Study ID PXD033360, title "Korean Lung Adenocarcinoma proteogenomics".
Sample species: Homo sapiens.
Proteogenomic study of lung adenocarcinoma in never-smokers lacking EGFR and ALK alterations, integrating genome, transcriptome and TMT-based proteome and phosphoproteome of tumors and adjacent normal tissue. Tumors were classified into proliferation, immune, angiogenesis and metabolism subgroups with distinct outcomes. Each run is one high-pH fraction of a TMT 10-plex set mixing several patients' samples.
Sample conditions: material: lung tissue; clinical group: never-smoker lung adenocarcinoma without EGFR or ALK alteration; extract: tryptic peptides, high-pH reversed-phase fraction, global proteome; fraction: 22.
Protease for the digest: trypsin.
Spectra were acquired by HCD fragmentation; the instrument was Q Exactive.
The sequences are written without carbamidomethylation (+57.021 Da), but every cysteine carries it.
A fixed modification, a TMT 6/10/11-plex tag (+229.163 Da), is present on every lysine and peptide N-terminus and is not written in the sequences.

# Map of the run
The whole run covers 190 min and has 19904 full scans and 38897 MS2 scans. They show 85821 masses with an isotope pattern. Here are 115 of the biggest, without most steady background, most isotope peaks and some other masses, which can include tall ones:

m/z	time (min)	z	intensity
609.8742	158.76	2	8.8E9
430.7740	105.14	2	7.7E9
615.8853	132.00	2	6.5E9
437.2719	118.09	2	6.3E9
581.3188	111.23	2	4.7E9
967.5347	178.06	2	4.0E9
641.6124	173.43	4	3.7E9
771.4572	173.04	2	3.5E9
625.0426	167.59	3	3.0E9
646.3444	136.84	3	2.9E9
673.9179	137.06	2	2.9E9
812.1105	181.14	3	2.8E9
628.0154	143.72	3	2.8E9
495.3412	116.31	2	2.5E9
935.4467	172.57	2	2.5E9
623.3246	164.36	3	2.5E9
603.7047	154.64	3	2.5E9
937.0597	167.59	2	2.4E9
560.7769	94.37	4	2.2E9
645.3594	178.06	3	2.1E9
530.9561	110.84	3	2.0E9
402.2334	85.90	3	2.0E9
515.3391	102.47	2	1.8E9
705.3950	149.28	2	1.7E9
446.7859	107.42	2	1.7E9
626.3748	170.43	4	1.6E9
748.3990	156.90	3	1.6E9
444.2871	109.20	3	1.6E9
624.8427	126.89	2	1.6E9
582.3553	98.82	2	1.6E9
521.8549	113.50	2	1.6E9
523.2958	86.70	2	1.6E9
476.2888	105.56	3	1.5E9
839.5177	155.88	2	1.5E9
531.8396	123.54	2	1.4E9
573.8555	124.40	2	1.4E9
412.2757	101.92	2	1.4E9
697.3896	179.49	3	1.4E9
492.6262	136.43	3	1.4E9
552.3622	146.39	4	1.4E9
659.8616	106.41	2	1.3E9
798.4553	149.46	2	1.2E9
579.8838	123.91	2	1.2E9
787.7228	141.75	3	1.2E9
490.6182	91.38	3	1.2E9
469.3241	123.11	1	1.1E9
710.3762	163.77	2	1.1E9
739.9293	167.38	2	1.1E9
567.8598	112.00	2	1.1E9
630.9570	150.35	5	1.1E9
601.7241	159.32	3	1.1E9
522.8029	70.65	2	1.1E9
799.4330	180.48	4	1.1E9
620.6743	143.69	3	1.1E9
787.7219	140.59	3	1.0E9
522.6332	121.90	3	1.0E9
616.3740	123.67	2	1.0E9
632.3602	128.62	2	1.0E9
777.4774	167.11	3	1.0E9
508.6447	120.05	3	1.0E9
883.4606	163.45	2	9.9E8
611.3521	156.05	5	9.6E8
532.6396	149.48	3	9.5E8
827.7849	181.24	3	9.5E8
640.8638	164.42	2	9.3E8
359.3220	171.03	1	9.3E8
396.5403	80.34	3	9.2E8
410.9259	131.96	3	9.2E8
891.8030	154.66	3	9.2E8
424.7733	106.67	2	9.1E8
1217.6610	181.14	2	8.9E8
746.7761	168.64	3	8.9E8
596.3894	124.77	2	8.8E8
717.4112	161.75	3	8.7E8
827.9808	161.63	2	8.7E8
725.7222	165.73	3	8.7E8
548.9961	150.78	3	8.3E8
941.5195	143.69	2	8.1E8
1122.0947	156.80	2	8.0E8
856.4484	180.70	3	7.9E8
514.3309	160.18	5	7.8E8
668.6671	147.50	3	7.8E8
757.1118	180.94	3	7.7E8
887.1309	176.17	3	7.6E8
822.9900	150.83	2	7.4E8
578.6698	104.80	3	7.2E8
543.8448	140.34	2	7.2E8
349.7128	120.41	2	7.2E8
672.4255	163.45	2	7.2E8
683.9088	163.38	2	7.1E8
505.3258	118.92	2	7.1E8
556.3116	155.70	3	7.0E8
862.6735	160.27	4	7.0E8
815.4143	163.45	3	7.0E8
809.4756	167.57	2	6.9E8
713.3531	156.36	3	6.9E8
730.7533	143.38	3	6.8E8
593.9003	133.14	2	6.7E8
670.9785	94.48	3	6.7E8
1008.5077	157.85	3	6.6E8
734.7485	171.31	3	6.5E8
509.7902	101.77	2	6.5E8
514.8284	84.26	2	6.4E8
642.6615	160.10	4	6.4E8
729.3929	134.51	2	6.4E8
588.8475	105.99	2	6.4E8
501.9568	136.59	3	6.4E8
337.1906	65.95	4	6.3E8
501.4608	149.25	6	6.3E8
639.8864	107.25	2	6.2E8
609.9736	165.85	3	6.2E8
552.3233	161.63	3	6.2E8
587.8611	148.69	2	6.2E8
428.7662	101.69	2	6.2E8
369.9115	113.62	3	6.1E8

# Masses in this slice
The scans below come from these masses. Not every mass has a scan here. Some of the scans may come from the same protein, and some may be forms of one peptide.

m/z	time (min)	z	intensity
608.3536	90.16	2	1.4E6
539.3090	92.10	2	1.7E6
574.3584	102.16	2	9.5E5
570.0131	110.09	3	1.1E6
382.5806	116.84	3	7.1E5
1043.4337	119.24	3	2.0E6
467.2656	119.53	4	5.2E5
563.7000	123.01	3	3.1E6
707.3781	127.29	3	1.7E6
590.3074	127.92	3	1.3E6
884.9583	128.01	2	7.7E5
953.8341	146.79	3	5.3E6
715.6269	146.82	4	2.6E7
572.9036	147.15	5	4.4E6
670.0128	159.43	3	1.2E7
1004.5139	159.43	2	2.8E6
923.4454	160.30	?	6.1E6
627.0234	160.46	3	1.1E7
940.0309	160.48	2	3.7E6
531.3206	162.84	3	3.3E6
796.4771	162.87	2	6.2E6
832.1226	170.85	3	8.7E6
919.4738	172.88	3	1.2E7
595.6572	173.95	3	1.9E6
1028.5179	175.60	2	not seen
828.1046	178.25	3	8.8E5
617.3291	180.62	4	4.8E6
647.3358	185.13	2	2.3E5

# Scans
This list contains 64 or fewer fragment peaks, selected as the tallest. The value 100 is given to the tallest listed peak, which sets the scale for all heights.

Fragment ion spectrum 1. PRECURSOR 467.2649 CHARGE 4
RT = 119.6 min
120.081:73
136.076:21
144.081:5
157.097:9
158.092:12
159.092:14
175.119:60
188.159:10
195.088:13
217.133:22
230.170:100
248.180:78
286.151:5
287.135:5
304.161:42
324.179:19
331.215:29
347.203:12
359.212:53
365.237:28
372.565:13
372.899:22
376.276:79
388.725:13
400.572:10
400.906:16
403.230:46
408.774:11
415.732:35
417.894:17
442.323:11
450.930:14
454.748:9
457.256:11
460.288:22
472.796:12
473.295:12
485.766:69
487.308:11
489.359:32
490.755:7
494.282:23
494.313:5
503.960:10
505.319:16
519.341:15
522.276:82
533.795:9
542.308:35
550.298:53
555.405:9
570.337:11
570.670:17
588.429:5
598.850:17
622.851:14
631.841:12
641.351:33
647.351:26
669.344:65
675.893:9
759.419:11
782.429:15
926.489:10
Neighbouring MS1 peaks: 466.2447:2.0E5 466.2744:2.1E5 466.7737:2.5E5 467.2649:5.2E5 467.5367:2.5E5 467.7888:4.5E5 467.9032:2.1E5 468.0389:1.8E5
Interpreted peaks: [(376.276, "y1 +K"), (505.319, "y2 +E"), (331.215, "y3(2+) +R"), (388.725, "y4(2+) +D"), (457.256, "y5(2+) +H"), (485.766, "y6(2+) +G"), (324.179, "y6(3+)"), (542.308, "y7(2+) +I"), (598.850, "y8(2+) +L"), (359.212, "b1 +E"), (522.276, "b2 +Y"), (669.344, "b3 +F"), (782.429, "b4 +L"), (487.308, "y2-H2O"), (759.419, "y4-NH3"), (533.795, "y7-NH3(2+)"), (494.282, "a2"), (641.351, "a3"), (195.088, "int(GH)"), (286.151, "int(RE)"), (120.081, "immonium F"), (136.076, "immonium Y"), (230.170, "intact tag")]
Best candidate: EYFLIGHDREK selected as M+1 (99%)
From: Pleckstrin homology domain-containing family S member 1 (PLEKHS1, Q5SXH7)

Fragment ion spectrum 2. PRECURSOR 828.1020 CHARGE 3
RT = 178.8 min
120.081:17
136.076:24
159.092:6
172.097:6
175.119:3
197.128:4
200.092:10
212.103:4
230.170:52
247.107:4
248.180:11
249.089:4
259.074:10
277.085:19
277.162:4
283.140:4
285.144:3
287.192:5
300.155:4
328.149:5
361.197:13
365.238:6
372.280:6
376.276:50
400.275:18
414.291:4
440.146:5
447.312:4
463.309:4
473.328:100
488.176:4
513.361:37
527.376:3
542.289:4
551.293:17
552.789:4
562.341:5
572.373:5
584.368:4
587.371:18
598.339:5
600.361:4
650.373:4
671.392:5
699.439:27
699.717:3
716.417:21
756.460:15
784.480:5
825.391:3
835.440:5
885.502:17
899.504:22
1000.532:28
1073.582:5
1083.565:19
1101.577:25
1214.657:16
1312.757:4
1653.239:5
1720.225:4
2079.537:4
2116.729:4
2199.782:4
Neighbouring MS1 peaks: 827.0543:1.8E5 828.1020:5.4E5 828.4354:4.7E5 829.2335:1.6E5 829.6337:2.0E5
Interpreted peaks: [(376.276, "y1 +K"), (473.328, "y2 +P"), (587.371, "y3 +N"), (716.417, "y4 +E"), (287.192, "b1 +G"), (400.275, "b2 +I"), (513.361, "b3 +I"), (699.439, "b4 +W"), (756.460, "b5 +G"), (885.502, "b6 +E"), (1000.532, "b7 +D"), (1101.577, "b8 +T"), (1214.657, "b9 +L"), (552.789, "y7-NH3(2+)"), (1083.565, "b8-H2O"), (372.280, "a2"), (1073.582, "a8"), (212.103, "int(NP)"), (249.089, "int(M[Oxidation]E-CO)"), (259.074, "int(M[Oxidation]E-H2O)"), (277.085, "int(M[Oxidation]E)"), (440.146, "int(M[Oxidation]EY)"), (488.176, "int(WGED)"), (136.076, "immonium Y"), (159.092, "immonium W"), (230.170, "intact tag")]
Best candidate: GIIWGEDTLM[Oxidation]EYLENPK (99%)
From: Cytochrome c (CYCS, P99999)

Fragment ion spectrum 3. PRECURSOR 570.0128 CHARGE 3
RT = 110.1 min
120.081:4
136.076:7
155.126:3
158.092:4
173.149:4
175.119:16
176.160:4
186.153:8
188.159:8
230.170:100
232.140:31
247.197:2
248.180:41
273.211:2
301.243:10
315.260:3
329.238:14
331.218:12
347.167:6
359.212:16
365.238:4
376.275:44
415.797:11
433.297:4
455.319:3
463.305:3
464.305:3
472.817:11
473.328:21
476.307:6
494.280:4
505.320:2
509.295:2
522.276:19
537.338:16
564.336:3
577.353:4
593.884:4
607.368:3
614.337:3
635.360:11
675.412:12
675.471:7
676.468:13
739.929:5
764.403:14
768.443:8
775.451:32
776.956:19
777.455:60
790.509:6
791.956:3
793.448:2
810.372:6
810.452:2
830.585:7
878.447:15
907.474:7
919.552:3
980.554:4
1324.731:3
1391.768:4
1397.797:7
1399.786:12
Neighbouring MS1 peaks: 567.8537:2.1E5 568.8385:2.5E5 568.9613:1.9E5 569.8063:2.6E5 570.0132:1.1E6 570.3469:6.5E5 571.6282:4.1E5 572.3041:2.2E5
Interpreted peaks: [(376.275, "y1 +K"), (830.585, "y3 +PK"), (415.797, "y3(2+)"), (472.817, "y4(2+) +N"), (537.338, "y5(2+) +E"), (593.884, "y6(2+) +L"), (675.412, "y7(2+) +Y"), (359.212, "b1 +E"), (522.276, "b2 +Y"), (635.360, "b3 +L"), (764.403, "b4 +E"), (878.447, "b5 +N"), (464.305, "y4-NH3(2+)"), (331.218, "a1"), (494.280, "a2"), (607.368, "a3"), (564.336, "prec-NH3(3+)"), (136.076, "immonium Y"), (230.170, "intact tag")]
Best candidate: EYLENPKK (95%)
From: Cytochrome c (CYCS, P99999)

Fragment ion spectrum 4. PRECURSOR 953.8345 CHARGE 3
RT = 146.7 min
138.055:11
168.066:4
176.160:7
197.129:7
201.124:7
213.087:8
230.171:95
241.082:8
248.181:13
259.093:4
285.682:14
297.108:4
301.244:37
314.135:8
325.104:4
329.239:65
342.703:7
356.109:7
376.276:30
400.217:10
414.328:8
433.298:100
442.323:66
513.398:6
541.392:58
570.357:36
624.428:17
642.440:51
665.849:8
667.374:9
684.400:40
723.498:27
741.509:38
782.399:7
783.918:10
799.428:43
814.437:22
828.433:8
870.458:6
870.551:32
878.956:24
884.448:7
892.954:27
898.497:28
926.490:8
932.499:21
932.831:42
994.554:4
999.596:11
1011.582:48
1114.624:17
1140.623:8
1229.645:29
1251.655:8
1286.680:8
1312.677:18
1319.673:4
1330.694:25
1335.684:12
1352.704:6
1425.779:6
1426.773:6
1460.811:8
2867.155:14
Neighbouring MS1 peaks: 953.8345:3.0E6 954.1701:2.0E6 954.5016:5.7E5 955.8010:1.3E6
Interpreted peaks: [(376.276, "y1 +K"), (433.298, "y2 +G"), (570.357, "y3 +H"), (285.682, "y3(2+)"), (684.400, "y4 +N"), (342.703, "y4(2+)"), (799.428, "y5 +D"), (400.217, "y5(2+)"), (898.497, "y6 +V"), (1011.582, "y7 +L"), (1140.623, "y8 +E"), (329.239, "b1 +V"), (442.323, "b2 +L"), (541.392, "b3 +V"), (642.440, "b4 +T"), (741.509, "b5 +V"), (870.551, "b6 +E"), (999.596, "b7 +E"), (1114.624, "b8 +D"), (1229.645, "b9 +D"), (1330.694, "b10 +T"), (667.374, "y4-NH3"), (782.399, "y5-NH3"), (994.554, "y7-NH3"), (1251.655, "y9-H2O"), (1352.704, "y10-CH4SO"), (624.428, "b4-H2O"), (723.498, "b5-H2O"), (1312.677, "b10-H2O"), (1425.779, "b11-H2O"), (301.244, "a1"), (414.328, "a2"), (513.398, "a3"), (932.499, "prec-CH4SO(3+)"), (201.124, "int(VT)"), (241.082, "int(EE-H2O)"), (259.093, "int(EE)"), (230.171, "intact tag"), (932.831, "prec-CH4SO(3+)+i"), (1426.773, "b11-H2O+i")]
Best candidate: VLVTVEEDDTIM[Oxidation]EELVDNHGK (90%)
From: N-acetylneuraminate-9-phosphate synthase (NANS, Q9NR45)

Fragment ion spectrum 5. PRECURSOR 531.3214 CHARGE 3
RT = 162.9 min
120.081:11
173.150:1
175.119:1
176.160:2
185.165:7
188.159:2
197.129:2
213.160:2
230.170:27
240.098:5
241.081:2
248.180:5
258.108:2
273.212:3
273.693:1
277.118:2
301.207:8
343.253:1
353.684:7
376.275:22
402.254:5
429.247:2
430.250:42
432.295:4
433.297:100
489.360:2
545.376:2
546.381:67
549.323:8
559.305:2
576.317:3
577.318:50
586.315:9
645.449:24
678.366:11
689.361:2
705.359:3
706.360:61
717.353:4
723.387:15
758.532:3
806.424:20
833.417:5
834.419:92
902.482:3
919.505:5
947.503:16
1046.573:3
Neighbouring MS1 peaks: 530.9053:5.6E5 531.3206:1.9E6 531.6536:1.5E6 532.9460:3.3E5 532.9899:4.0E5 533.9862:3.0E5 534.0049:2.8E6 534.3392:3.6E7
Interpreted peaks: [(376.275, "y1 +K"), (433.297, "y2 +G"), (546.381, "y3 +L"), (273.693, "y3(2+)"), (645.449, "y4 +V"), (758.532, "y5 +I"), (301.207, "b1 +A"), (430.250, "b2 +E"), (577.318, "b3 +F"), (706.360, "b4 +E"), (834.419, "b5 +Q"), (947.503, "b6 +I"), (1046.573, "b7 +V"), (559.305, "b3-H2O"), (273.212, "a1"), (402.254, "a2"), (549.323, "a3"), (678.366, "a4"), (806.424, "a5"), (919.505, "a6"), (185.165, "int(IV-CO)"), (213.160, "int(IV)"), (240.098, "int(EQ-H2O)"), (258.108, "int(EQ)"), (277.118, "int(EF)"), (120.081, "immonium F"), (230.170, "intact tag")]
Best candidate: AEFEQIVLGK (99%)
From: Uridine phosphorylase 1 (UPP1, Q16831)

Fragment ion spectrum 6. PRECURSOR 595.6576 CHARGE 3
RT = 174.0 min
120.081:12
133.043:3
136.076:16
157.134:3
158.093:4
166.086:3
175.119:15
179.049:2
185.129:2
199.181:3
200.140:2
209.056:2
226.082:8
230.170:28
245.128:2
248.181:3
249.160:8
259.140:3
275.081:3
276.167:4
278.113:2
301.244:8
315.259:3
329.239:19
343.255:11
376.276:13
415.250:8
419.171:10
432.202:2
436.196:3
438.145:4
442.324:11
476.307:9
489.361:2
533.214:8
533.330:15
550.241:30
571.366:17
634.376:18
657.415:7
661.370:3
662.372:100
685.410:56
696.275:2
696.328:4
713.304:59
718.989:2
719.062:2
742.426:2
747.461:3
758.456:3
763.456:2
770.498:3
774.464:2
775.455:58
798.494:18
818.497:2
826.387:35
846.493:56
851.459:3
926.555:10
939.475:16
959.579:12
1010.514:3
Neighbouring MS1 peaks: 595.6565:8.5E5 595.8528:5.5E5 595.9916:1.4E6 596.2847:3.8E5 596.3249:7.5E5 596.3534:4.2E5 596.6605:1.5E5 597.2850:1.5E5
Interpreted peaks: [(175.119, "y1 +R"), (276.167, "y2 +T"), (436.196, "y3 +C"), (550.241, "y4 +N"), (713.304, "y5 +Y"), (826.387, "y6 +L"), (939.475, "y7 +I"), (1010.514, "y8 +A"), (329.239, "b1 +V"), (476.307, "b2 +F"), (533.330, "b3 +G"), (662.372, "b4 +E"), (775.455, "b5 +L"), (846.493, "b6 +A"), (959.579, "b7 +I"), (158.093, "y1-NH3"), (259.140, "y2-NH3"), (419.171, "y3-NH3"), (533.214, "y4-NH3"), (696.275, "y5-NH3"), (301.244, "a1"), (634.376, "a4"), (747.461, "a5"), (818.497, "a6"), (157.134, "int(LA-CO)"), (185.129, "int(LA)"), (275.081, "int(NC)"), (278.113, "int(YN)"), (438.145, "int(YNC)"), (120.081, "immonium F"), (133.043, "immonium C(cam)"), (136.076, "immonium Y"), (230.170, "intact tag")]
Best candidate: VFGELAILYNCTR (99%)
From: cGMP-dependent protein kinase 1 (PRKG1, Q13976)

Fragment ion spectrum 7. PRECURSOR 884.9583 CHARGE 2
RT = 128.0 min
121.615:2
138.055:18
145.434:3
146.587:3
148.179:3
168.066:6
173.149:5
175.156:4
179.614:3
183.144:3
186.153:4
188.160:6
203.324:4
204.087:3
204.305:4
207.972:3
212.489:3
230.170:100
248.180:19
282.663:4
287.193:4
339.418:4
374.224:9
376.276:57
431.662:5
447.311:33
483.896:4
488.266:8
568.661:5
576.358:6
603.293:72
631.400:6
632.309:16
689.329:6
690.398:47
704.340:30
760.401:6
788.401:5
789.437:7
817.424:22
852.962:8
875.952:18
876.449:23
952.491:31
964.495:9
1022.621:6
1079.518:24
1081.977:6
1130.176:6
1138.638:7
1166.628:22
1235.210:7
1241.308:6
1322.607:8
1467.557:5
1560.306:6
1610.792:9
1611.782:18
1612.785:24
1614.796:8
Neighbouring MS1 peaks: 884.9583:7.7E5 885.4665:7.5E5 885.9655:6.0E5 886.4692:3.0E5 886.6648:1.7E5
Interpreted peaks: [(376.276, "y1 +K"), (447.311, "y2 +A"), (576.358, "y3 +E"), (690.398, "y4 +N"), (952.491, "y6 +FD"), (1166.628, "y8 +TI"), (287.193, "b1 +G"), (374.224, "b2 +S"), (488.266, "b3 +N"), (603.293, "b4 +D"), (704.340, "b5 +T"), (817.424, "b6 +I"), (964.495, "b7 +F"), (1079.518, "b8 +D"), (1322.607, "b10 +NE"), (788.401, "y5-NH3"), (875.952, "prec-H2O(2+)"), (876.449, "prec-NH3(2+)"), (230.170, "intact tag")]
Best candidate: GSNDTIFDNEAK (99%)
From: Cytoplasmic phosphatidylinositol transfer protein 1 (PITPNC1, Q9UKF7)

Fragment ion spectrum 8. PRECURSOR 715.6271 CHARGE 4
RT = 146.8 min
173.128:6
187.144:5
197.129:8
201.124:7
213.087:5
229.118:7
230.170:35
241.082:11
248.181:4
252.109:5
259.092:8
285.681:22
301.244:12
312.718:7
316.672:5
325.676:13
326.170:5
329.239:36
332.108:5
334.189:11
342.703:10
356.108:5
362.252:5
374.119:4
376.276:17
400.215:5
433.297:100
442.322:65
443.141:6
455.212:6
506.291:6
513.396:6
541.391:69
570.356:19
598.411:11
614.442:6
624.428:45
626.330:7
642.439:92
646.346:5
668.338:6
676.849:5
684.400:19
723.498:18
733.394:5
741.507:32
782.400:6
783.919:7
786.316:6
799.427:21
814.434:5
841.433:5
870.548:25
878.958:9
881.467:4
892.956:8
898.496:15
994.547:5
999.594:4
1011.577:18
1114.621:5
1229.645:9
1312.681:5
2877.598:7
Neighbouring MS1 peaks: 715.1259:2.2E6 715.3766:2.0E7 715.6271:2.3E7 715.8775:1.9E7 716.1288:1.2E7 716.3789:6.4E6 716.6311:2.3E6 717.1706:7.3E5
The same neutral mass as scan 4, in a different charge state and at about the same time. The peaks in common include that scan's y3, y3(2+), y4, y4(2+), y5, y5(2+), y6 and y7.
Interpreted peaks: [(376.276, "y1 +K"), (433.297, "y2 +G"), (570.356, "y3 +H"), (285.681, "y3(2+)"), (684.400, "y4 +N"), (342.703, "y4(2+)"), (799.427, "y5 +D"), (400.215, "y5(2+)"), (898.496, "y6 +V"), (1011.577, "y7 +L"), (506.291, "y7(2+)"), (329.239, "b1 +V"), (442.322, "b2 +L"), (541.391, "b3 +V"), (642.439, "b4 +T"), (741.507, "b5 +V"), (870.548, "b6 +E"), (999.594, "b7 +E"), (1114.621, "b8 +D"), (1229.645, "b9 +D"), (334.189, "y4-NH3(2+)"), (782.400, "y5-NH3"), (881.467, "y6-NH3"), (994.547, "y7-NH3"), (626.330, "y9-H2O(2+)"), (624.428, "b4-H2O"), (723.498, "b5-H2O"), (1312.681, "b10-H2O"), (301.244, "a1"), (513.396, "a3"), (614.442, "a4"), (173.128, "int(VT-CO)"), (201.124, "int(VT)"), (229.118, "int(VE)"), (241.082, "int(EE-H2O)"), (252.109, "int(NH)"), (259.092, "int(EE)"), (332.108, "int(DDT)"), (356.108, "int(EED-H2O)"), (374.119, "int(EED)"), (230.170, "intact tag")]
Best candidate: VLVTVEEDDTIM[Oxidation]EELVDNHGK (90%)
From: N-acetylneuraminate-9-phosphate synthase (NANS, Q9NR45)

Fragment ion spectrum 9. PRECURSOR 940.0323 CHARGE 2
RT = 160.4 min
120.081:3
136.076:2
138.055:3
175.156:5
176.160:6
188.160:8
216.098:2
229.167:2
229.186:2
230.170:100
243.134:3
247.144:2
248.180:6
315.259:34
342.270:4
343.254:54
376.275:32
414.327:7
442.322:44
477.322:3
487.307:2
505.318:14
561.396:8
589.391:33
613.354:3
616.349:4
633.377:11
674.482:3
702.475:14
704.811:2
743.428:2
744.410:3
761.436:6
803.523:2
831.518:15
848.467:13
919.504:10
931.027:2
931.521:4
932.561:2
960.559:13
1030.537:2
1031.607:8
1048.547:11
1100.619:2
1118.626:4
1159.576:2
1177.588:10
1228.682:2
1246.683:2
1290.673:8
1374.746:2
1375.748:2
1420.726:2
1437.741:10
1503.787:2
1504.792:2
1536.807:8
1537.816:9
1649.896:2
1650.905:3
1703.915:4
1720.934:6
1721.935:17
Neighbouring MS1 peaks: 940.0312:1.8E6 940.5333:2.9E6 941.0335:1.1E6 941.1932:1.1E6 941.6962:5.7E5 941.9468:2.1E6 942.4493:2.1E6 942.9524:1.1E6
Interpreted peaks: [(376.275, "y1 +K"), (505.318, "y2 +E"), (633.377, "y3 +Q"), (761.436, "y4 +Q"), (848.467, "y5 +S"), (919.504, "y6 +A"), (1048.547, "y7 +E"), (1177.588, "y8 +E"), (1290.673, "y9 +L"), (1437.741, "y10 +F"), (1536.807, "y11 +V"), (343.254, "b1 +I"), (442.322, "b2 +V"), (589.391, "b3 +F"), (702.475, "b4 +L"), (831.518, "b5 +E"), (960.559, "b6 +E"), (1118.626, "b8 +AS"), (1246.683, "b9 +Q"), (1374.746, "b10 +Q"), (1503.787, "b11 +E"), (487.307, "y2-H2O"), (616.349, "y3-NH3"), (743.428, "y4-H2O"), (744.410, "y4-NH3"), (1030.537, "y7-H2O"), (1159.576, "y8-H2O"), (1420.726, "y10-NH3"), (1100.619, "b8-H2O"), (1228.682, "b9-H2O"), (315.259, "a1"), (414.327, "a2"), (561.396, "a3"), (674.482, "a4"), (803.523, "a5"), (932.561, "a6"), (931.027, "prec-H2O(2+)"), (931.521, "prec-NH3(2+)"), (216.098, "int(SQ)"), (243.134, "int(LE)"), (247.144, "int(VF)"), (120.081, "immonium F"), (230.170, "intact tag"), (1375.748, "b10+i"), (1504.792, "b11+i"), (1537.816, "y11+i")]
Best candidate: IVFLEEASQQEK (99%)
From: Guanine deaminase (GDA, Q9Y2T3)

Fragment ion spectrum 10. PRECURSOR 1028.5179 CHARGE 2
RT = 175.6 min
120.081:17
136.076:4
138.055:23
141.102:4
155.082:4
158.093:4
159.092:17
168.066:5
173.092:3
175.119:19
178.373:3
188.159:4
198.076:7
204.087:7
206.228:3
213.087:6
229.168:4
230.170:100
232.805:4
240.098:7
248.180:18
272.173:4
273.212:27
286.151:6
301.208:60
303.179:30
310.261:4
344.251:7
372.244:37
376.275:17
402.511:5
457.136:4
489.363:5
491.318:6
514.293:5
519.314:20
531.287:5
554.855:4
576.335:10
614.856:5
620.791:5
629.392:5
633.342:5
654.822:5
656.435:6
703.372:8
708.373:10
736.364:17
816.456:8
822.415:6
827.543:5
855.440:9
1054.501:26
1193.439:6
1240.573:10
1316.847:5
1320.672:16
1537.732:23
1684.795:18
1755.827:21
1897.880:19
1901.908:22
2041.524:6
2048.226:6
Interpreted peaks: [(175.119, "y1 +R"), (303.179, "y2 +Q"), (531.287, "y4 +VE"), (703.372, "y6 +AT"), (816.456, "y7 +L"), (1320.672, "y11"), (1537.732, "y13 +GC"), (1684.795, "y14 +F"), (1755.827, "y15 +A"), (301.208, "b1 +A"), (372.244, "b2 +A"), (519.314, "b3 +F"), (576.335, "b4 +G"), (736.364, "b5 +C"), (1054.501, "b8 +FGN"), (1240.573, "b9 +W"), (158.093, "y1-NH3"), (286.151, "y2-NH3"), (273.212, "a1"), (344.251, "a2"), (491.318, "a3"), (708.373, "a5"), (155.082, "int(AT-H2O)"), (173.092, "int(AT)"), (120.081, "immonium F"), (159.092, "immonium W"), (230.170, "intact tag")]
Best candidate: AAFGCFGNWLATVEQR (99%)
From: WD repeat-containing protein 75 (WDR75, Q8IWA0)

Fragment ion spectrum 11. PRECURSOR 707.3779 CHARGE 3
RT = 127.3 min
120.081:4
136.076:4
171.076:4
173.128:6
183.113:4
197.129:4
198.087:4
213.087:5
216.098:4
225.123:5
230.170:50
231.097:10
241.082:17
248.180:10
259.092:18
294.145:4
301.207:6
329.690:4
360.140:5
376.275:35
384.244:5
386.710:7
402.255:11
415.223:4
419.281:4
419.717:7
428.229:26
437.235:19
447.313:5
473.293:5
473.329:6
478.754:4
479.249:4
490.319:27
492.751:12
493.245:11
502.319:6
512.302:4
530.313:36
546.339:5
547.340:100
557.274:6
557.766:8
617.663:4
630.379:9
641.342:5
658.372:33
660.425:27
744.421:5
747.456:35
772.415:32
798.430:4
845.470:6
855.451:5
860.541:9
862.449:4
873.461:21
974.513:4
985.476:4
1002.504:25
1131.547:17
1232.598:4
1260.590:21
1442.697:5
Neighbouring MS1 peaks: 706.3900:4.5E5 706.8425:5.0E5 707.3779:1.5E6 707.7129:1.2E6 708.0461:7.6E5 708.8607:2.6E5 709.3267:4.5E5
Interpreted peaks: [(376.275, "y1 +K"), (490.319, "y2 +N"), (547.340, "y3 +G"), (660.425, "y4 +L"), (747.456, "y5 +S"), (860.541, "y6 +L"), (301.207, "b1 +A"), (402.255, "b2 +T"), (530.313, "b3 +Q"), (658.372, "b4 +Q"), (772.415, "b5 +N"), (873.461, "b6 +T"), (1002.504, "b7 +E"), (1131.547, "b8 +E"), (1260.590, "b9 +E"), (473.293, "y2-NH3"), (384.244, "b2-H2O"), (512.302, "b3-H2O"), (641.342, "b4-NH3"), (855.451, "b6-H2O"), (985.476, "b7-NH3"), (1442.697, "b11-H2O"), (502.319, "a3"), (630.379, "a4"), (744.421, "a5"), (845.470, "a6"), (974.513, "a7"), (1232.598, "a9"), (198.087, "int(NT-H2O)"), (213.087, "int(TE-H2O)"), (216.098, "int(NT)"), (231.097, "int(TE)"), (241.082, "int(EE-H2O)"), (259.092, "int(EE)"), (360.140, "int(TEE)"), (230.170, "intact tag")]
Best candidate: ATQQNTEEELSLGNK (99%)
From: Pleckstrin homology domain-containing family S member 1 (PLEKHS1, Q5SXH7)

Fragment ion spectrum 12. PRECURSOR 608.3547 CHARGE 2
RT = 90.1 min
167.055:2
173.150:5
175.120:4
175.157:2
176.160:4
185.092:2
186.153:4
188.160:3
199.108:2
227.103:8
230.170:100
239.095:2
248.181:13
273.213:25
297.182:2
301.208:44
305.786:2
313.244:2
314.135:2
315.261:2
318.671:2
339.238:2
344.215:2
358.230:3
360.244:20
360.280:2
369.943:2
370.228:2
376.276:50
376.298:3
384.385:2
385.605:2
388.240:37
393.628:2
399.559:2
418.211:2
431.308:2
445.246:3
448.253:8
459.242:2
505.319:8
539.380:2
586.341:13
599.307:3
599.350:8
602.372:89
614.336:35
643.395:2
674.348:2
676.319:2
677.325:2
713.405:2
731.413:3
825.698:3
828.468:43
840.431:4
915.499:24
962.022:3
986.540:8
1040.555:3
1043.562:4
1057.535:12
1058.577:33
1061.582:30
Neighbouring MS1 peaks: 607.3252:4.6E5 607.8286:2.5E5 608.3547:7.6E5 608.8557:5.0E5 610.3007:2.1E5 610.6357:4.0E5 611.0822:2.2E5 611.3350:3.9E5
Interpreted peaks: [(376.276, "y1 +K"), (505.319, "y2 +E"), (602.372, "y3 +P"), (731.413, "y4 +E"), (828.468, "y5 +P"), (915.499, "y6 +S"), (301.208, "b1 +A"), (388.240, "b2 +S"), (614.336, "b4 +PE"), (840.431, "b6 +PE"), (713.405, "y4-H2O"), (370.228, "b2-H2O"), (273.213, "a1"), (360.244, "a2"), (586.341, "a4"), (599.350, "prec-H2O(2+)"), (185.092, "int(SP)"), (199.108, "int(PE-CO)"), (227.103, "int(PE)"), (314.135, "int(SPE)"), (230.170, "intact tag")]
Best candidate: ASPEPEK (99%)
From: MYND-type zinc finger-containing chromatin reader ZMYND8 (ZMYND8, Q9ULU4)

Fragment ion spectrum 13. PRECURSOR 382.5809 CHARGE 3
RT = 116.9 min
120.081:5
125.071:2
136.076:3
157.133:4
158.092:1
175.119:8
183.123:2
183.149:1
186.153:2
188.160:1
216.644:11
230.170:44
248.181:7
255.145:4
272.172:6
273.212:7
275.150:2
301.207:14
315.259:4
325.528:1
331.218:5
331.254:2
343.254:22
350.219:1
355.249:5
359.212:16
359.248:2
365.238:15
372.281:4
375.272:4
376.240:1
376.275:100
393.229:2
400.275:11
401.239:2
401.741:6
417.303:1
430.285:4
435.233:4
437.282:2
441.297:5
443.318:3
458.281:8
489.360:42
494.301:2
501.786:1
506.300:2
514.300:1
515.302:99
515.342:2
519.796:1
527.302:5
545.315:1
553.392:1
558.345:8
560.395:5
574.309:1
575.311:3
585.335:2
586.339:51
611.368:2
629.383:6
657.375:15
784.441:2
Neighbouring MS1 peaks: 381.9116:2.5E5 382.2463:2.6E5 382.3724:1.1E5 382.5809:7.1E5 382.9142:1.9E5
Interpreted peaks: [(376.275, "y1 +K"), (489.360, "y2 +L"), (560.395, "y3 +A"), (301.207, "b1 +A"), (400.275, "b2 +V"), (515.302, "b3 +D"), (586.339, "b4 +A"), (657.375, "b5 +A"), (359.248, "y1-NH3"), (273.212, "a1"), (372.281, "a2"), (558.345, "a4"), (629.383, "a5"), (230.170, "intact tag")]
Best candidate: AVDAALK (98%)
From: Kininogen-1 (KNG1, P01042)

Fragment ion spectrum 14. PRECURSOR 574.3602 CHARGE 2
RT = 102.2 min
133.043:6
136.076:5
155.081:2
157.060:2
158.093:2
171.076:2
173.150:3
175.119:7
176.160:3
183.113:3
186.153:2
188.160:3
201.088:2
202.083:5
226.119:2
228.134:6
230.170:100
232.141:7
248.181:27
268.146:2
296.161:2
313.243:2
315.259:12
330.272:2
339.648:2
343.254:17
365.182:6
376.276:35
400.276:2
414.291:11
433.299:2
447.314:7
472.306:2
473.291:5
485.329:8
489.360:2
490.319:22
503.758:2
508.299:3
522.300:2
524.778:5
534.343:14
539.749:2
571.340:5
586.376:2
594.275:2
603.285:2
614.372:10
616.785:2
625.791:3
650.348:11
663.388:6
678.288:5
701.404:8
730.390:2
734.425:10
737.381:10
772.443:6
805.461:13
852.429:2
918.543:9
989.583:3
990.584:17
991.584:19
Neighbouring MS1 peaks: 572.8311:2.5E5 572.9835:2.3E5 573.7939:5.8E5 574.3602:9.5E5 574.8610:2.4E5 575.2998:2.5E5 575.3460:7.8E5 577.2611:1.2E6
Interpreted peaks: [(376.276, "y1 +K"), (447.314, "y2 +A"), (534.343, "y3 +S"), (663.388, "y4 +E"), (734.425, "y5 +A"), (805.461, "y6 +A"), (343.254, "b1 +L"), (414.291, "b2 +A"), (485.329, "b3 +A"), (614.372, "b4 +E"), (701.404, "b5 +S"), (772.443, "b6 +A"), (315.259, "a1"), (586.376, "a4"), (230.170, "intact tag")]
Best candidate: LAAESAK (99%)
From: RNA-binding protein Nova-2 (NOVA2, Q9UNW9)

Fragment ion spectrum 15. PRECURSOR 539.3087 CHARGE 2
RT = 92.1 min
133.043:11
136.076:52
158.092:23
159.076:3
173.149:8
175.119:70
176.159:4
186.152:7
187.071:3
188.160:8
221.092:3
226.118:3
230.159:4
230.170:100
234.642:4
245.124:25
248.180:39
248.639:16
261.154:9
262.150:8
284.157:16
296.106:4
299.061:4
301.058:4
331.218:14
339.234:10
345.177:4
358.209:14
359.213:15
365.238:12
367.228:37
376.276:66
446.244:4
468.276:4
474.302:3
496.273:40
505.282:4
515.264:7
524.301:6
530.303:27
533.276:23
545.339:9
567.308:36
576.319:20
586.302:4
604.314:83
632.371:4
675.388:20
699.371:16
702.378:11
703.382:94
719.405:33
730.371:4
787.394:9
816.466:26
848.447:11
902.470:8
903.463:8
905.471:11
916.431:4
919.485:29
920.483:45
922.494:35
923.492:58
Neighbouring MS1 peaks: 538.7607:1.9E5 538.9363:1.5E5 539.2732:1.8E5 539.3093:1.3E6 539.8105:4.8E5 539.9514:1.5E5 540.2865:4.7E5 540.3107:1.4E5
Interpreted peaks: [(175.119, "y1 +R"), (262.150, "y2 +S"), (474.302, "y4 +VL"), (545.339, "y5 +A"), (632.371, "y6 +S"), (719.405, "y7 +S"), (359.213, "b1 +E"), (446.244, "b2 +S"), (533.276, "b3 +S"), (604.314, "b4 +A"), (703.382, "b5 +V"), (816.466, "b6 +L"), (158.092, "y1-NH3"), (245.124, "y2-NH3"), (358.209, "y3-NH3"), (702.378, "y7-NH3"), (515.264, "b3-H2O"), (586.302, "b4-H2O"), (331.218, "a1"), (505.282, "a3"), (576.319, "a4"), (675.388, "a5"), (530.303, "prec-H2O(2+)"), (345.177, "int(SSAV)"), (230.170, "intact tag")]
Best candidate: ESSAVLSR (99%)
From: DENN domain-containing protein 2B (DENND2B, P78524)
Probable second peptide in the scan: HEAYGECYK, charge 3, m/z 538.94; its peaks: y1 376.276, b2 496.273, b3 567.308, y3 699.371, b4 730.371, b5 787.394, b6 916.431

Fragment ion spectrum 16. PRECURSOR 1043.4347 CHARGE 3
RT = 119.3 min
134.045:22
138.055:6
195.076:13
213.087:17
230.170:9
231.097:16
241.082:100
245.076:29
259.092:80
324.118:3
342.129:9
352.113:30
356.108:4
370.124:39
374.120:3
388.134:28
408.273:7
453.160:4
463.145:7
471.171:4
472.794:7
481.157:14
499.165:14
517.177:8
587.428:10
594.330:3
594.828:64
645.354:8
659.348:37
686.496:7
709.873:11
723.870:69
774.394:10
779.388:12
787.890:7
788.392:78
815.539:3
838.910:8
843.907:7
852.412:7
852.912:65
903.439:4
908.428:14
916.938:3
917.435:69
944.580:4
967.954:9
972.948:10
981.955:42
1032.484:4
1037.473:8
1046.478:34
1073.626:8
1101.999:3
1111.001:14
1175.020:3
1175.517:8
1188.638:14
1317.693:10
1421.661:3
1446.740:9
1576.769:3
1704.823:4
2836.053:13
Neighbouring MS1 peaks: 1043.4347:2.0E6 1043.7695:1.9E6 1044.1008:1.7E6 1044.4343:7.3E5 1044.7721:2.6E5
Interpreted peaks: [(134.045, "y1 +D"), (587.428, "b1 +K"), (686.496, "b2 +V"), (815.539, "b3 +E"), (408.273, "b3(2+)"), (944.580, "b4 +E"), (472.794, "b4(2+)"), (1073.626, "b5 +E"), (594.828, "b6(2+) +D"), (1317.693, "b7 +E"), (659.348, "b7(2+)"), (1446.740, "b8 +E"), (723.870, "b8(2+)"), (788.392, "b9(2+) +E"), (1704.823, "b10 +E"), (852.912, "b10(2+)"), (917.435, "b11(2+) +E"), (981.955, "b12(2+) +E"), (1046.478, "b13(2+) +E"), (1111.001, "b14(2+) +E"), (1175.517, "b15(2+) +E"), (245.076, "y2-H2O"), (374.120, "y3-H2O"), (779.388, "b9-H2O(2+)"), (843.907, "b10-H2O(2+)"), (908.428, "b11-H2O(2+)"), (972.948, "b12-H2O(2+)"), (1037.473, "b13-H2O(2+)"), (1101.999, "b14-H2O(2+)"), (231.097, "int(EE-CO)"), (241.082, "int(EE-H2O)"), (259.092, "int(EE)"), (370.124, "int(EEE-H2O)"), (388.134, "int(EEE)"), (517.177, "int(EEEE)"), (230.170, "intact tag")]
Best candidate: KVEEEDEEEEEEEEEEEEEED (99%)
From: High mobility group protein B3 (HMGB3, O15347)

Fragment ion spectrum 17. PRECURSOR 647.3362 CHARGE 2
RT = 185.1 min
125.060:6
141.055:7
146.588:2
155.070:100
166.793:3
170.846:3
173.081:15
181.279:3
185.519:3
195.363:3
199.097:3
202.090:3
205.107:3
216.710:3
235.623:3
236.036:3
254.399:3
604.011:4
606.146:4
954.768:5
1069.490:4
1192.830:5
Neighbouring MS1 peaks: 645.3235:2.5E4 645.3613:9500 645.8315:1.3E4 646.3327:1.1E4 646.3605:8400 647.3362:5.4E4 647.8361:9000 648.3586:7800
Interpreted peaks: nothing assigned
Best candidate: unknown

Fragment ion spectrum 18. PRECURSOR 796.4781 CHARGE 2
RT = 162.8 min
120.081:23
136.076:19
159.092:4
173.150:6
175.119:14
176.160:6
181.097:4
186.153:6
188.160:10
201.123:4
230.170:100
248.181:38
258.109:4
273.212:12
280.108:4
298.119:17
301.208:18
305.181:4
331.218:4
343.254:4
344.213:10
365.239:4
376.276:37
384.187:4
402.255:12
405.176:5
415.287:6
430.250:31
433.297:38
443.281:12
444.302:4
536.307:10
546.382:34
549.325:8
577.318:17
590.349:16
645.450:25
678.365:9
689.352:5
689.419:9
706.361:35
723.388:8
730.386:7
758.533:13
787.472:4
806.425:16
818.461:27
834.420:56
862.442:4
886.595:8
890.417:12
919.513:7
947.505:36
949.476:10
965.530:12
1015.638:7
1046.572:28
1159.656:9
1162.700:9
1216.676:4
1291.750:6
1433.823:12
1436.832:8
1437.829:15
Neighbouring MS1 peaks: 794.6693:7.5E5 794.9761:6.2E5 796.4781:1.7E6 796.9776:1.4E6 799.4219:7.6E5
The same neutral mass as scan 5, in a different charge state and at about the same time. Shared peaks include scan 5's b5, b6, b7, y1, y2, y3, y4 and y5.
Interpreted peaks: [(376.276, "y1 +K"), (433.297, "y2 +G"), (546.382, "y3 +L"), (645.450, "y4 +V"), (758.533, "y5 +I"), (886.595, "y6 +Q"), (1015.638, "y7 +E"), (1162.700, "y8 +F"), (1291.750, "y9 +E"), (301.208, "b1 +A"), (430.250, "b2 +E"), (577.318, "b3 +F"), (706.361, "b4 +E"), (834.420, "b5 +Q"), (947.505, "b6 +I"), (1046.572, "b7 +V"), (1159.656, "b8 +L"), (1216.676, "b9 +G"), (415.287, "y2-H2O"), (273.212, "a1"), (402.255, "a2"), (549.325, "a3"), (678.365, "a4"), (806.425, "a5"), (919.513, "a6"), (787.472, "prec-H2O(2+)"), (258.109, "int(EQ)"), (405.176, "int(FEQ)"), (120.081, "immonium F"), (230.170, "intact tag")]
Best candidate: AEFEQIVLGK (99%)
From: Uridine phosphorylase 1 (UPP1, Q16831)

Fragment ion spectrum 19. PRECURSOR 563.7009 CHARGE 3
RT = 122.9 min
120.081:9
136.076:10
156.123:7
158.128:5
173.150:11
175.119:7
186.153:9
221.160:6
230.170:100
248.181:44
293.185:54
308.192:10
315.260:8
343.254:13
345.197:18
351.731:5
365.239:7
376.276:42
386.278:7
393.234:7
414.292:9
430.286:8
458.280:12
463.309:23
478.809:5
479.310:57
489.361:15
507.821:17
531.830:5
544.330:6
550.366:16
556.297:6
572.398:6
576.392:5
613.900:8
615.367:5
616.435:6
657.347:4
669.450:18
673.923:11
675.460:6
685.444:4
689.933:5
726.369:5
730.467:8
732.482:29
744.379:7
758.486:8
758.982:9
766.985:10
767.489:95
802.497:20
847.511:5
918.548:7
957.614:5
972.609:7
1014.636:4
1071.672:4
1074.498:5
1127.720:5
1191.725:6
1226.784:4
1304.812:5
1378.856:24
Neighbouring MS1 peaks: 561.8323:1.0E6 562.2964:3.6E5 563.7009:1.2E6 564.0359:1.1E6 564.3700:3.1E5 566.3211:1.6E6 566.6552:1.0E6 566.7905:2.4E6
Interpreted peaks: [(376.276, "y1 +K"), (463.309, "y2 +S"), (675.460, "y4 +IV"), (732.482, "y5 +G"), (847.511, "y6 +D"), (918.548, "y7 +A"), (673.923, "y9(2+) +AK"), (343.254, "b1 +L"), (414.292, "b2 +A"), (386.278, "b3(2+) +K"), (957.614, "b5 +AD"), (479.310, "b5(2+)"), (1014.636, "b6 +G"), (507.821, "b6(2+)"), (1127.720, "b7 +I"), (1226.784, "b8 +V"), (613.900, "b8(2+)"), (315.260, "a1"), (544.330, "int(KAD)"), (615.367, "int(AKAD)"), (230.170, "intact tag")]
Best candidate: LAKADGIVSK (99%)
From: Small ribosomal subunit protein eS21 (RPS21, P63220)

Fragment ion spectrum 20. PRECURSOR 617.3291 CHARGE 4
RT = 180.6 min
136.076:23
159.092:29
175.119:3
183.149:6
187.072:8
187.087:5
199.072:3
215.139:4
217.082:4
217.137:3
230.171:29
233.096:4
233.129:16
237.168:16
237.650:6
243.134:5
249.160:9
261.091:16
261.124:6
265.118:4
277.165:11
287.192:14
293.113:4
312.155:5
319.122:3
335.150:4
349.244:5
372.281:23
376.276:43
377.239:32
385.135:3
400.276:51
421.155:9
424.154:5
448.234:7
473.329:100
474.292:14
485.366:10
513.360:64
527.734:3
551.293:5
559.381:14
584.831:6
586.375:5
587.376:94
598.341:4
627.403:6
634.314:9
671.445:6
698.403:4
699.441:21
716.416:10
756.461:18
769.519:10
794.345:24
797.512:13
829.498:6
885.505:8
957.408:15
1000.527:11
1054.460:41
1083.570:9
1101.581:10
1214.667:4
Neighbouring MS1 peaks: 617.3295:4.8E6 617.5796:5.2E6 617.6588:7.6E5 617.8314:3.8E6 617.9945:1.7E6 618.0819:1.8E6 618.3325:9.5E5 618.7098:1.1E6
Relative to scan 2, this peptide measures about 16.00 Da lighter. The peaks in common include scan 2's b6, b7, b8, b9, y1, y2, y3 and y4.
Interpreted peaks: [(376.276, "y1 +K"), (473.329, "y2 +P"), (237.168, "y2(2+)"), (587.376, "y3 +N"), (716.416, "y4 +E"), (829.498, "y5 +L"), (287.192, "b1 +G"), (400.276, "b2 +I"), (513.360, "b3 +I"), (699.441, "b4 +W"), (756.461, "b5 +G"), (885.505, "b6 +E"), (1000.527, "b7 +D"), (1101.581, "b8 +T"), (1214.667, "b9 +L"), (698.403, "y4-H2O"), (1083.570, "b8-H2O"), (372.281, "a2"), (485.366, "a3"), (671.445, "a4"), (187.072, "int(GE)"), (199.072, "int(DT-H2O)"), (215.139, "int(TL)"), (217.082, "int(DT)"), (233.096, "int(ME-CO)"), (243.134, "int(LE)"), (261.091, "int(ME)"), (265.118, "int(EY-CO)"), (293.113, "int(EY)"), (424.154, "int(MEY)"), (136.076, "immonium Y"), (159.092, "immonium W"), (230.171, "intact tag")]
Best candidate: GIIWGEDTLMEYLENPK (99%)
From: Cytochrome c (CYCS, P99999)

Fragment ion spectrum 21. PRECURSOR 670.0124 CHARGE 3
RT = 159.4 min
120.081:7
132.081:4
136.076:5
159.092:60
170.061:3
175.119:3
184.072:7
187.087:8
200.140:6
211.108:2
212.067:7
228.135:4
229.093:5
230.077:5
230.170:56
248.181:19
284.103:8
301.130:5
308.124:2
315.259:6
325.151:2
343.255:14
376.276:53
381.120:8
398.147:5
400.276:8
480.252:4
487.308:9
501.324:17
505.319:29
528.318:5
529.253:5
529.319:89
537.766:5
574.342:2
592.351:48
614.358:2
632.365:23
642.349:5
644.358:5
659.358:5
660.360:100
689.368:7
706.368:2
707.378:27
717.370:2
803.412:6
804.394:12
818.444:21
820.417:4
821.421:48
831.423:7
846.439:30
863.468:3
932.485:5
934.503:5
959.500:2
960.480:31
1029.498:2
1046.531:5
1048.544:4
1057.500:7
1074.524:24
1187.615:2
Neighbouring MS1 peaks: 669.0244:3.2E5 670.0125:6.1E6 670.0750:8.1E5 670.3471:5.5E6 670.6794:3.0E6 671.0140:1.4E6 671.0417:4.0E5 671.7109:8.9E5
Interpreted peaks: [(376.276, "y1 +K"), (505.319, "y2 +E"), (592.351, "y3 +S"), (707.378, "y4 +D"), (821.421, "y5 +N"), (934.503, "y6 +L"), (1048.544, "y7 +N"), (343.255, "b1 +L"), (400.276, "b2 +G"), (529.319, "b3 +E"), (660.360, "b4 +M"), (846.439, "b5 +W"), (960.480, "b6 +N"), (1074.524, "b7 +N"), (1187.615, "b8 +L"), (487.308, "y2-H2O"), (574.342, "y3-H2O"), (689.368, "y4-H2O"), (803.412, "y5-H2O"), (804.394, "y5-NH3"), (642.349, "b4-H2O"), (1057.500, "b7-NH3"), (315.259, "a1"), (501.324, "a3"), (632.365, "a4"), (818.444, "a5"), (932.485, "a6"), (1046.531, "a7"), (200.140, "int(NL-CO)"), (228.135, "int(NL)"), (229.093, "int(NN)"), (230.077, "int(ND)"), (301.130, "int(WN)"), (159.092, "immonium W"), (230.170, "intact tag")]
Best candidate: LGEMWNNLNDSEK (99%)
From: High mobility group protein B3 (HMGB3, O15347)

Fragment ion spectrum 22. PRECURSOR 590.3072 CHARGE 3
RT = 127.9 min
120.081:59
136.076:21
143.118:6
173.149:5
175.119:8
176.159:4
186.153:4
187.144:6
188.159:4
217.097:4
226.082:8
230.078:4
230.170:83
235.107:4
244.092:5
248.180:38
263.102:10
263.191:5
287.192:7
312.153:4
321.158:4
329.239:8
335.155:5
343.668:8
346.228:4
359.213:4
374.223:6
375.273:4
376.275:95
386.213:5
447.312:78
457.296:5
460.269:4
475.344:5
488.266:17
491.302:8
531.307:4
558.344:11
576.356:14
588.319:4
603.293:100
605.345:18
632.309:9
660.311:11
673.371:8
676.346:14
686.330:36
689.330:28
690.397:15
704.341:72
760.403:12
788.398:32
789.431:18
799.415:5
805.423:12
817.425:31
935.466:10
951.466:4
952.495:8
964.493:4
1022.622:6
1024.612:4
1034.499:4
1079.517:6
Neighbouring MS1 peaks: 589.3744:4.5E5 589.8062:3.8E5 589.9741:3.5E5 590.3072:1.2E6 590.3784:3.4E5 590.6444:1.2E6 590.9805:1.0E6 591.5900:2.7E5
The same neutral mass as scan 7, at another charge and at about the same time. Shared peaks include scan 7's b6, b7, b8, y1, y2, y3, y4 and y6.
Interpreted peaks: [(376.275, "y1 +K"), (447.312, "y2 +A"), (576.356, "y3 +E"), (690.397, "y4 +N"), (805.423, "y5 +D"), (952.495, "y6 +F"), (287.192, "b1 +G"), (374.223, "b2 +S"), (488.266, "b3 +N"), (603.293, "b4 +D"), (704.341, "b5 +T"), (817.425, "b6 +I"), (964.493, "b7 +F"), (1079.517, "b8 +D"), (558.344, "y3-H2O"), (673.371, "y4-NH3"), (788.398, "y5-NH3"), (935.466, "y6-NH3"), (686.330, "b5-H2O"), (799.415, "b6-H2O"), (346.228, "a2"), (460.269, "a3"), (676.346, "a5"), (789.431, "a6"), (226.082, "int(NE-H2O)"), (230.078, "int(ND)"), (235.107, "int(FD-CO)"), (244.092, "int(NE)"), (263.102, "int(FD)"), (120.081, "immonium F"), (230.170, "intact tag")]
Best candidate: GSNDTIFDNEAK (99%)
From: Cytoplasmic phosphatidylinositol transfer protein 1 (PITPNC1, Q9UKF7)
Probable second peptide in the scan: TEGDGVYTLNDK, charge 3, m/z 590.65; its peaks: y2 491.302, y3 605.345, b4 632.309, b5 689.330, b7 951.466

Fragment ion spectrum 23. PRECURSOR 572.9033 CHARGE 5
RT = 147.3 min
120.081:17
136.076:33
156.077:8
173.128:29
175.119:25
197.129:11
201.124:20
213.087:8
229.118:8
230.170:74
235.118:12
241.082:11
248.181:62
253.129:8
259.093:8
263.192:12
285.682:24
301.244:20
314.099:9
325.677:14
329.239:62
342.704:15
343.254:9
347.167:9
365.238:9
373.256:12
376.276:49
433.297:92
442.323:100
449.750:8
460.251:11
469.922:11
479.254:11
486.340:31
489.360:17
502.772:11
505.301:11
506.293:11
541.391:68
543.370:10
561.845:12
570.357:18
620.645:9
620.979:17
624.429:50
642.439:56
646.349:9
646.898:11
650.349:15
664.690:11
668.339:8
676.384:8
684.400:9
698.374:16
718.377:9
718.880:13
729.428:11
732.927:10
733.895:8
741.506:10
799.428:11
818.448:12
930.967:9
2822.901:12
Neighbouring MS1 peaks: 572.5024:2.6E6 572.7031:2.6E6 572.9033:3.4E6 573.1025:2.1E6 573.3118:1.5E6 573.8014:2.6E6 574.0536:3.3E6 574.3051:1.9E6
Interpreted peaks: [(376.276, "y1 +K"), (433.297, "y2 +G"), (570.357, "y3 +H"), (285.682, "y3(2+)"), (684.400, "y4 +N"), (342.704, "y4(2+)"), (799.428, "y5 +D"), (449.750, "y6(2+) +V"), (506.293, "y7(2+) +L"), (329.239, "b1 +V"), (442.323, "b2 +L"), (541.391, "b3 +V"), (642.439, "b4 +T"), (741.506, "b5 +V"), (624.429, "b4-H2O"), (301.244, "a1"), (173.128, "int(VT-CO)"), (201.124, "int(VT)"), (229.118, "int(VE)"), (241.082, "int(EE-H2O)"), (259.093, "int(EE)"), (230.170, "intact tag")]
Best candidate: VLVTVEEDDTIM[Oxidation]EELVDNHGK selected as M+1 (99%)
From: N-acetylneuraminate-9-phosphate synthase (NANS, Q9NR45)

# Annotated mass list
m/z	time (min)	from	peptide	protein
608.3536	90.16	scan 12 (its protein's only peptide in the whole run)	ASPEPEK	ZMYND8 (rests on one peptide)
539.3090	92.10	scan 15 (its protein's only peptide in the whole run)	ESSAVLSR	DENND2B (rests on one peptide)
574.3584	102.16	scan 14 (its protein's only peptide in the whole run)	LAAESAK	NOVA2 (rests on one peptide)
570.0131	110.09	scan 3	EYLENPKK	CYCS
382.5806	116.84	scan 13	AVDAALK	KNG1
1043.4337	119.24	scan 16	KVEEEDEEEEEEEEEEEEEED	HMGB3
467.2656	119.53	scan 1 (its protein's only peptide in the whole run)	EYFLIGHDREK selected as M+1	PLEKHS1 (rests on one peptide)
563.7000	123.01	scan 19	LAKADGIVSK	RPS21
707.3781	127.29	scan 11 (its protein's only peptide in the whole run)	ATQQNTEEELSLGNK	PLEKHS1 (rests on one peptide)
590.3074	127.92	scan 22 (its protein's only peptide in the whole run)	GSNDTIFDNEAK	PITPNC1 (rests on one peptide)
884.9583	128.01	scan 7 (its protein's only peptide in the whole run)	GSNDTIFDNEAK	PITPNC1 (rests on one peptide)
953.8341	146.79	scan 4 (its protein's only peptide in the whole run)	VLVTVEEDDTIM[Oxidation]EELVDNHGK	NANS (rests on one peptide)
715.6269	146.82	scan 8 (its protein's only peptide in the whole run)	VLVTVEEDDTIM[Oxidation]EELVDNHGK	NANS (rests on one peptide)
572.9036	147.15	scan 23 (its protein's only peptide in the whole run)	VLVTVEEDDTIM[Oxidation]EELVDNHGK selected as M+1	NANS (rests on one peptide)
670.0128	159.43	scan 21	LGEMWNNLNDSEK	HMGB3
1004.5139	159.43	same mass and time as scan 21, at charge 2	LGEMWNNLNDSEK	HMGB3
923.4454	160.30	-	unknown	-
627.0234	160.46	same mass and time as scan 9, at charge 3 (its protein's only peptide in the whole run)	IVFLEEASQQEK	GDA (rests on one peptide)
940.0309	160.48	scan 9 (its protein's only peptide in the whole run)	IVFLEEASQQEK	GDA (rests on one peptide)
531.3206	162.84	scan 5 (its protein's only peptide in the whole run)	AEFEQIVLGK	UPP1 (rests on one peptide)
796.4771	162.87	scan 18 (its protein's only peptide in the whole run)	AEFEQIVLGK	UPP1 (rests on one peptide)
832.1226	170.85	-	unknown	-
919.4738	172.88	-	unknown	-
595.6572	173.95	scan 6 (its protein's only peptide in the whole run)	VFGELAILYNCTR	PRKG1 (rests on one peptide)
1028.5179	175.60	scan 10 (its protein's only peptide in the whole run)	AAFGCFGNWLATVEQR	WDR75 (rests on one peptide)
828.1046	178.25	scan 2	GIIWGEDTLM[Oxidation]EYLENPK	CYCS
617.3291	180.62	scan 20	GIIWGEDTLMEYLENPK	CYCS
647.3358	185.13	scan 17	unknown	-

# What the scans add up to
- Scans 1 and 11: 2 peptides of Pleckstrin homology domain-containing family S member 1 (PLEKHS1, Q5SXH7). These scans cover residues 106-116 and 133-147 of its 465 residues.
- Scans 2, 3 and 20: 2 peptides of Cytochrome c (CYCS, P99999). These scans cover residues 57-74 of its 105 residues.
- Scans 16 and 21: 2 peptides of High mobility group protein B3 (HMGB3, O15347). These scans cover residues 127-139 and 179-199 of its 200 residues.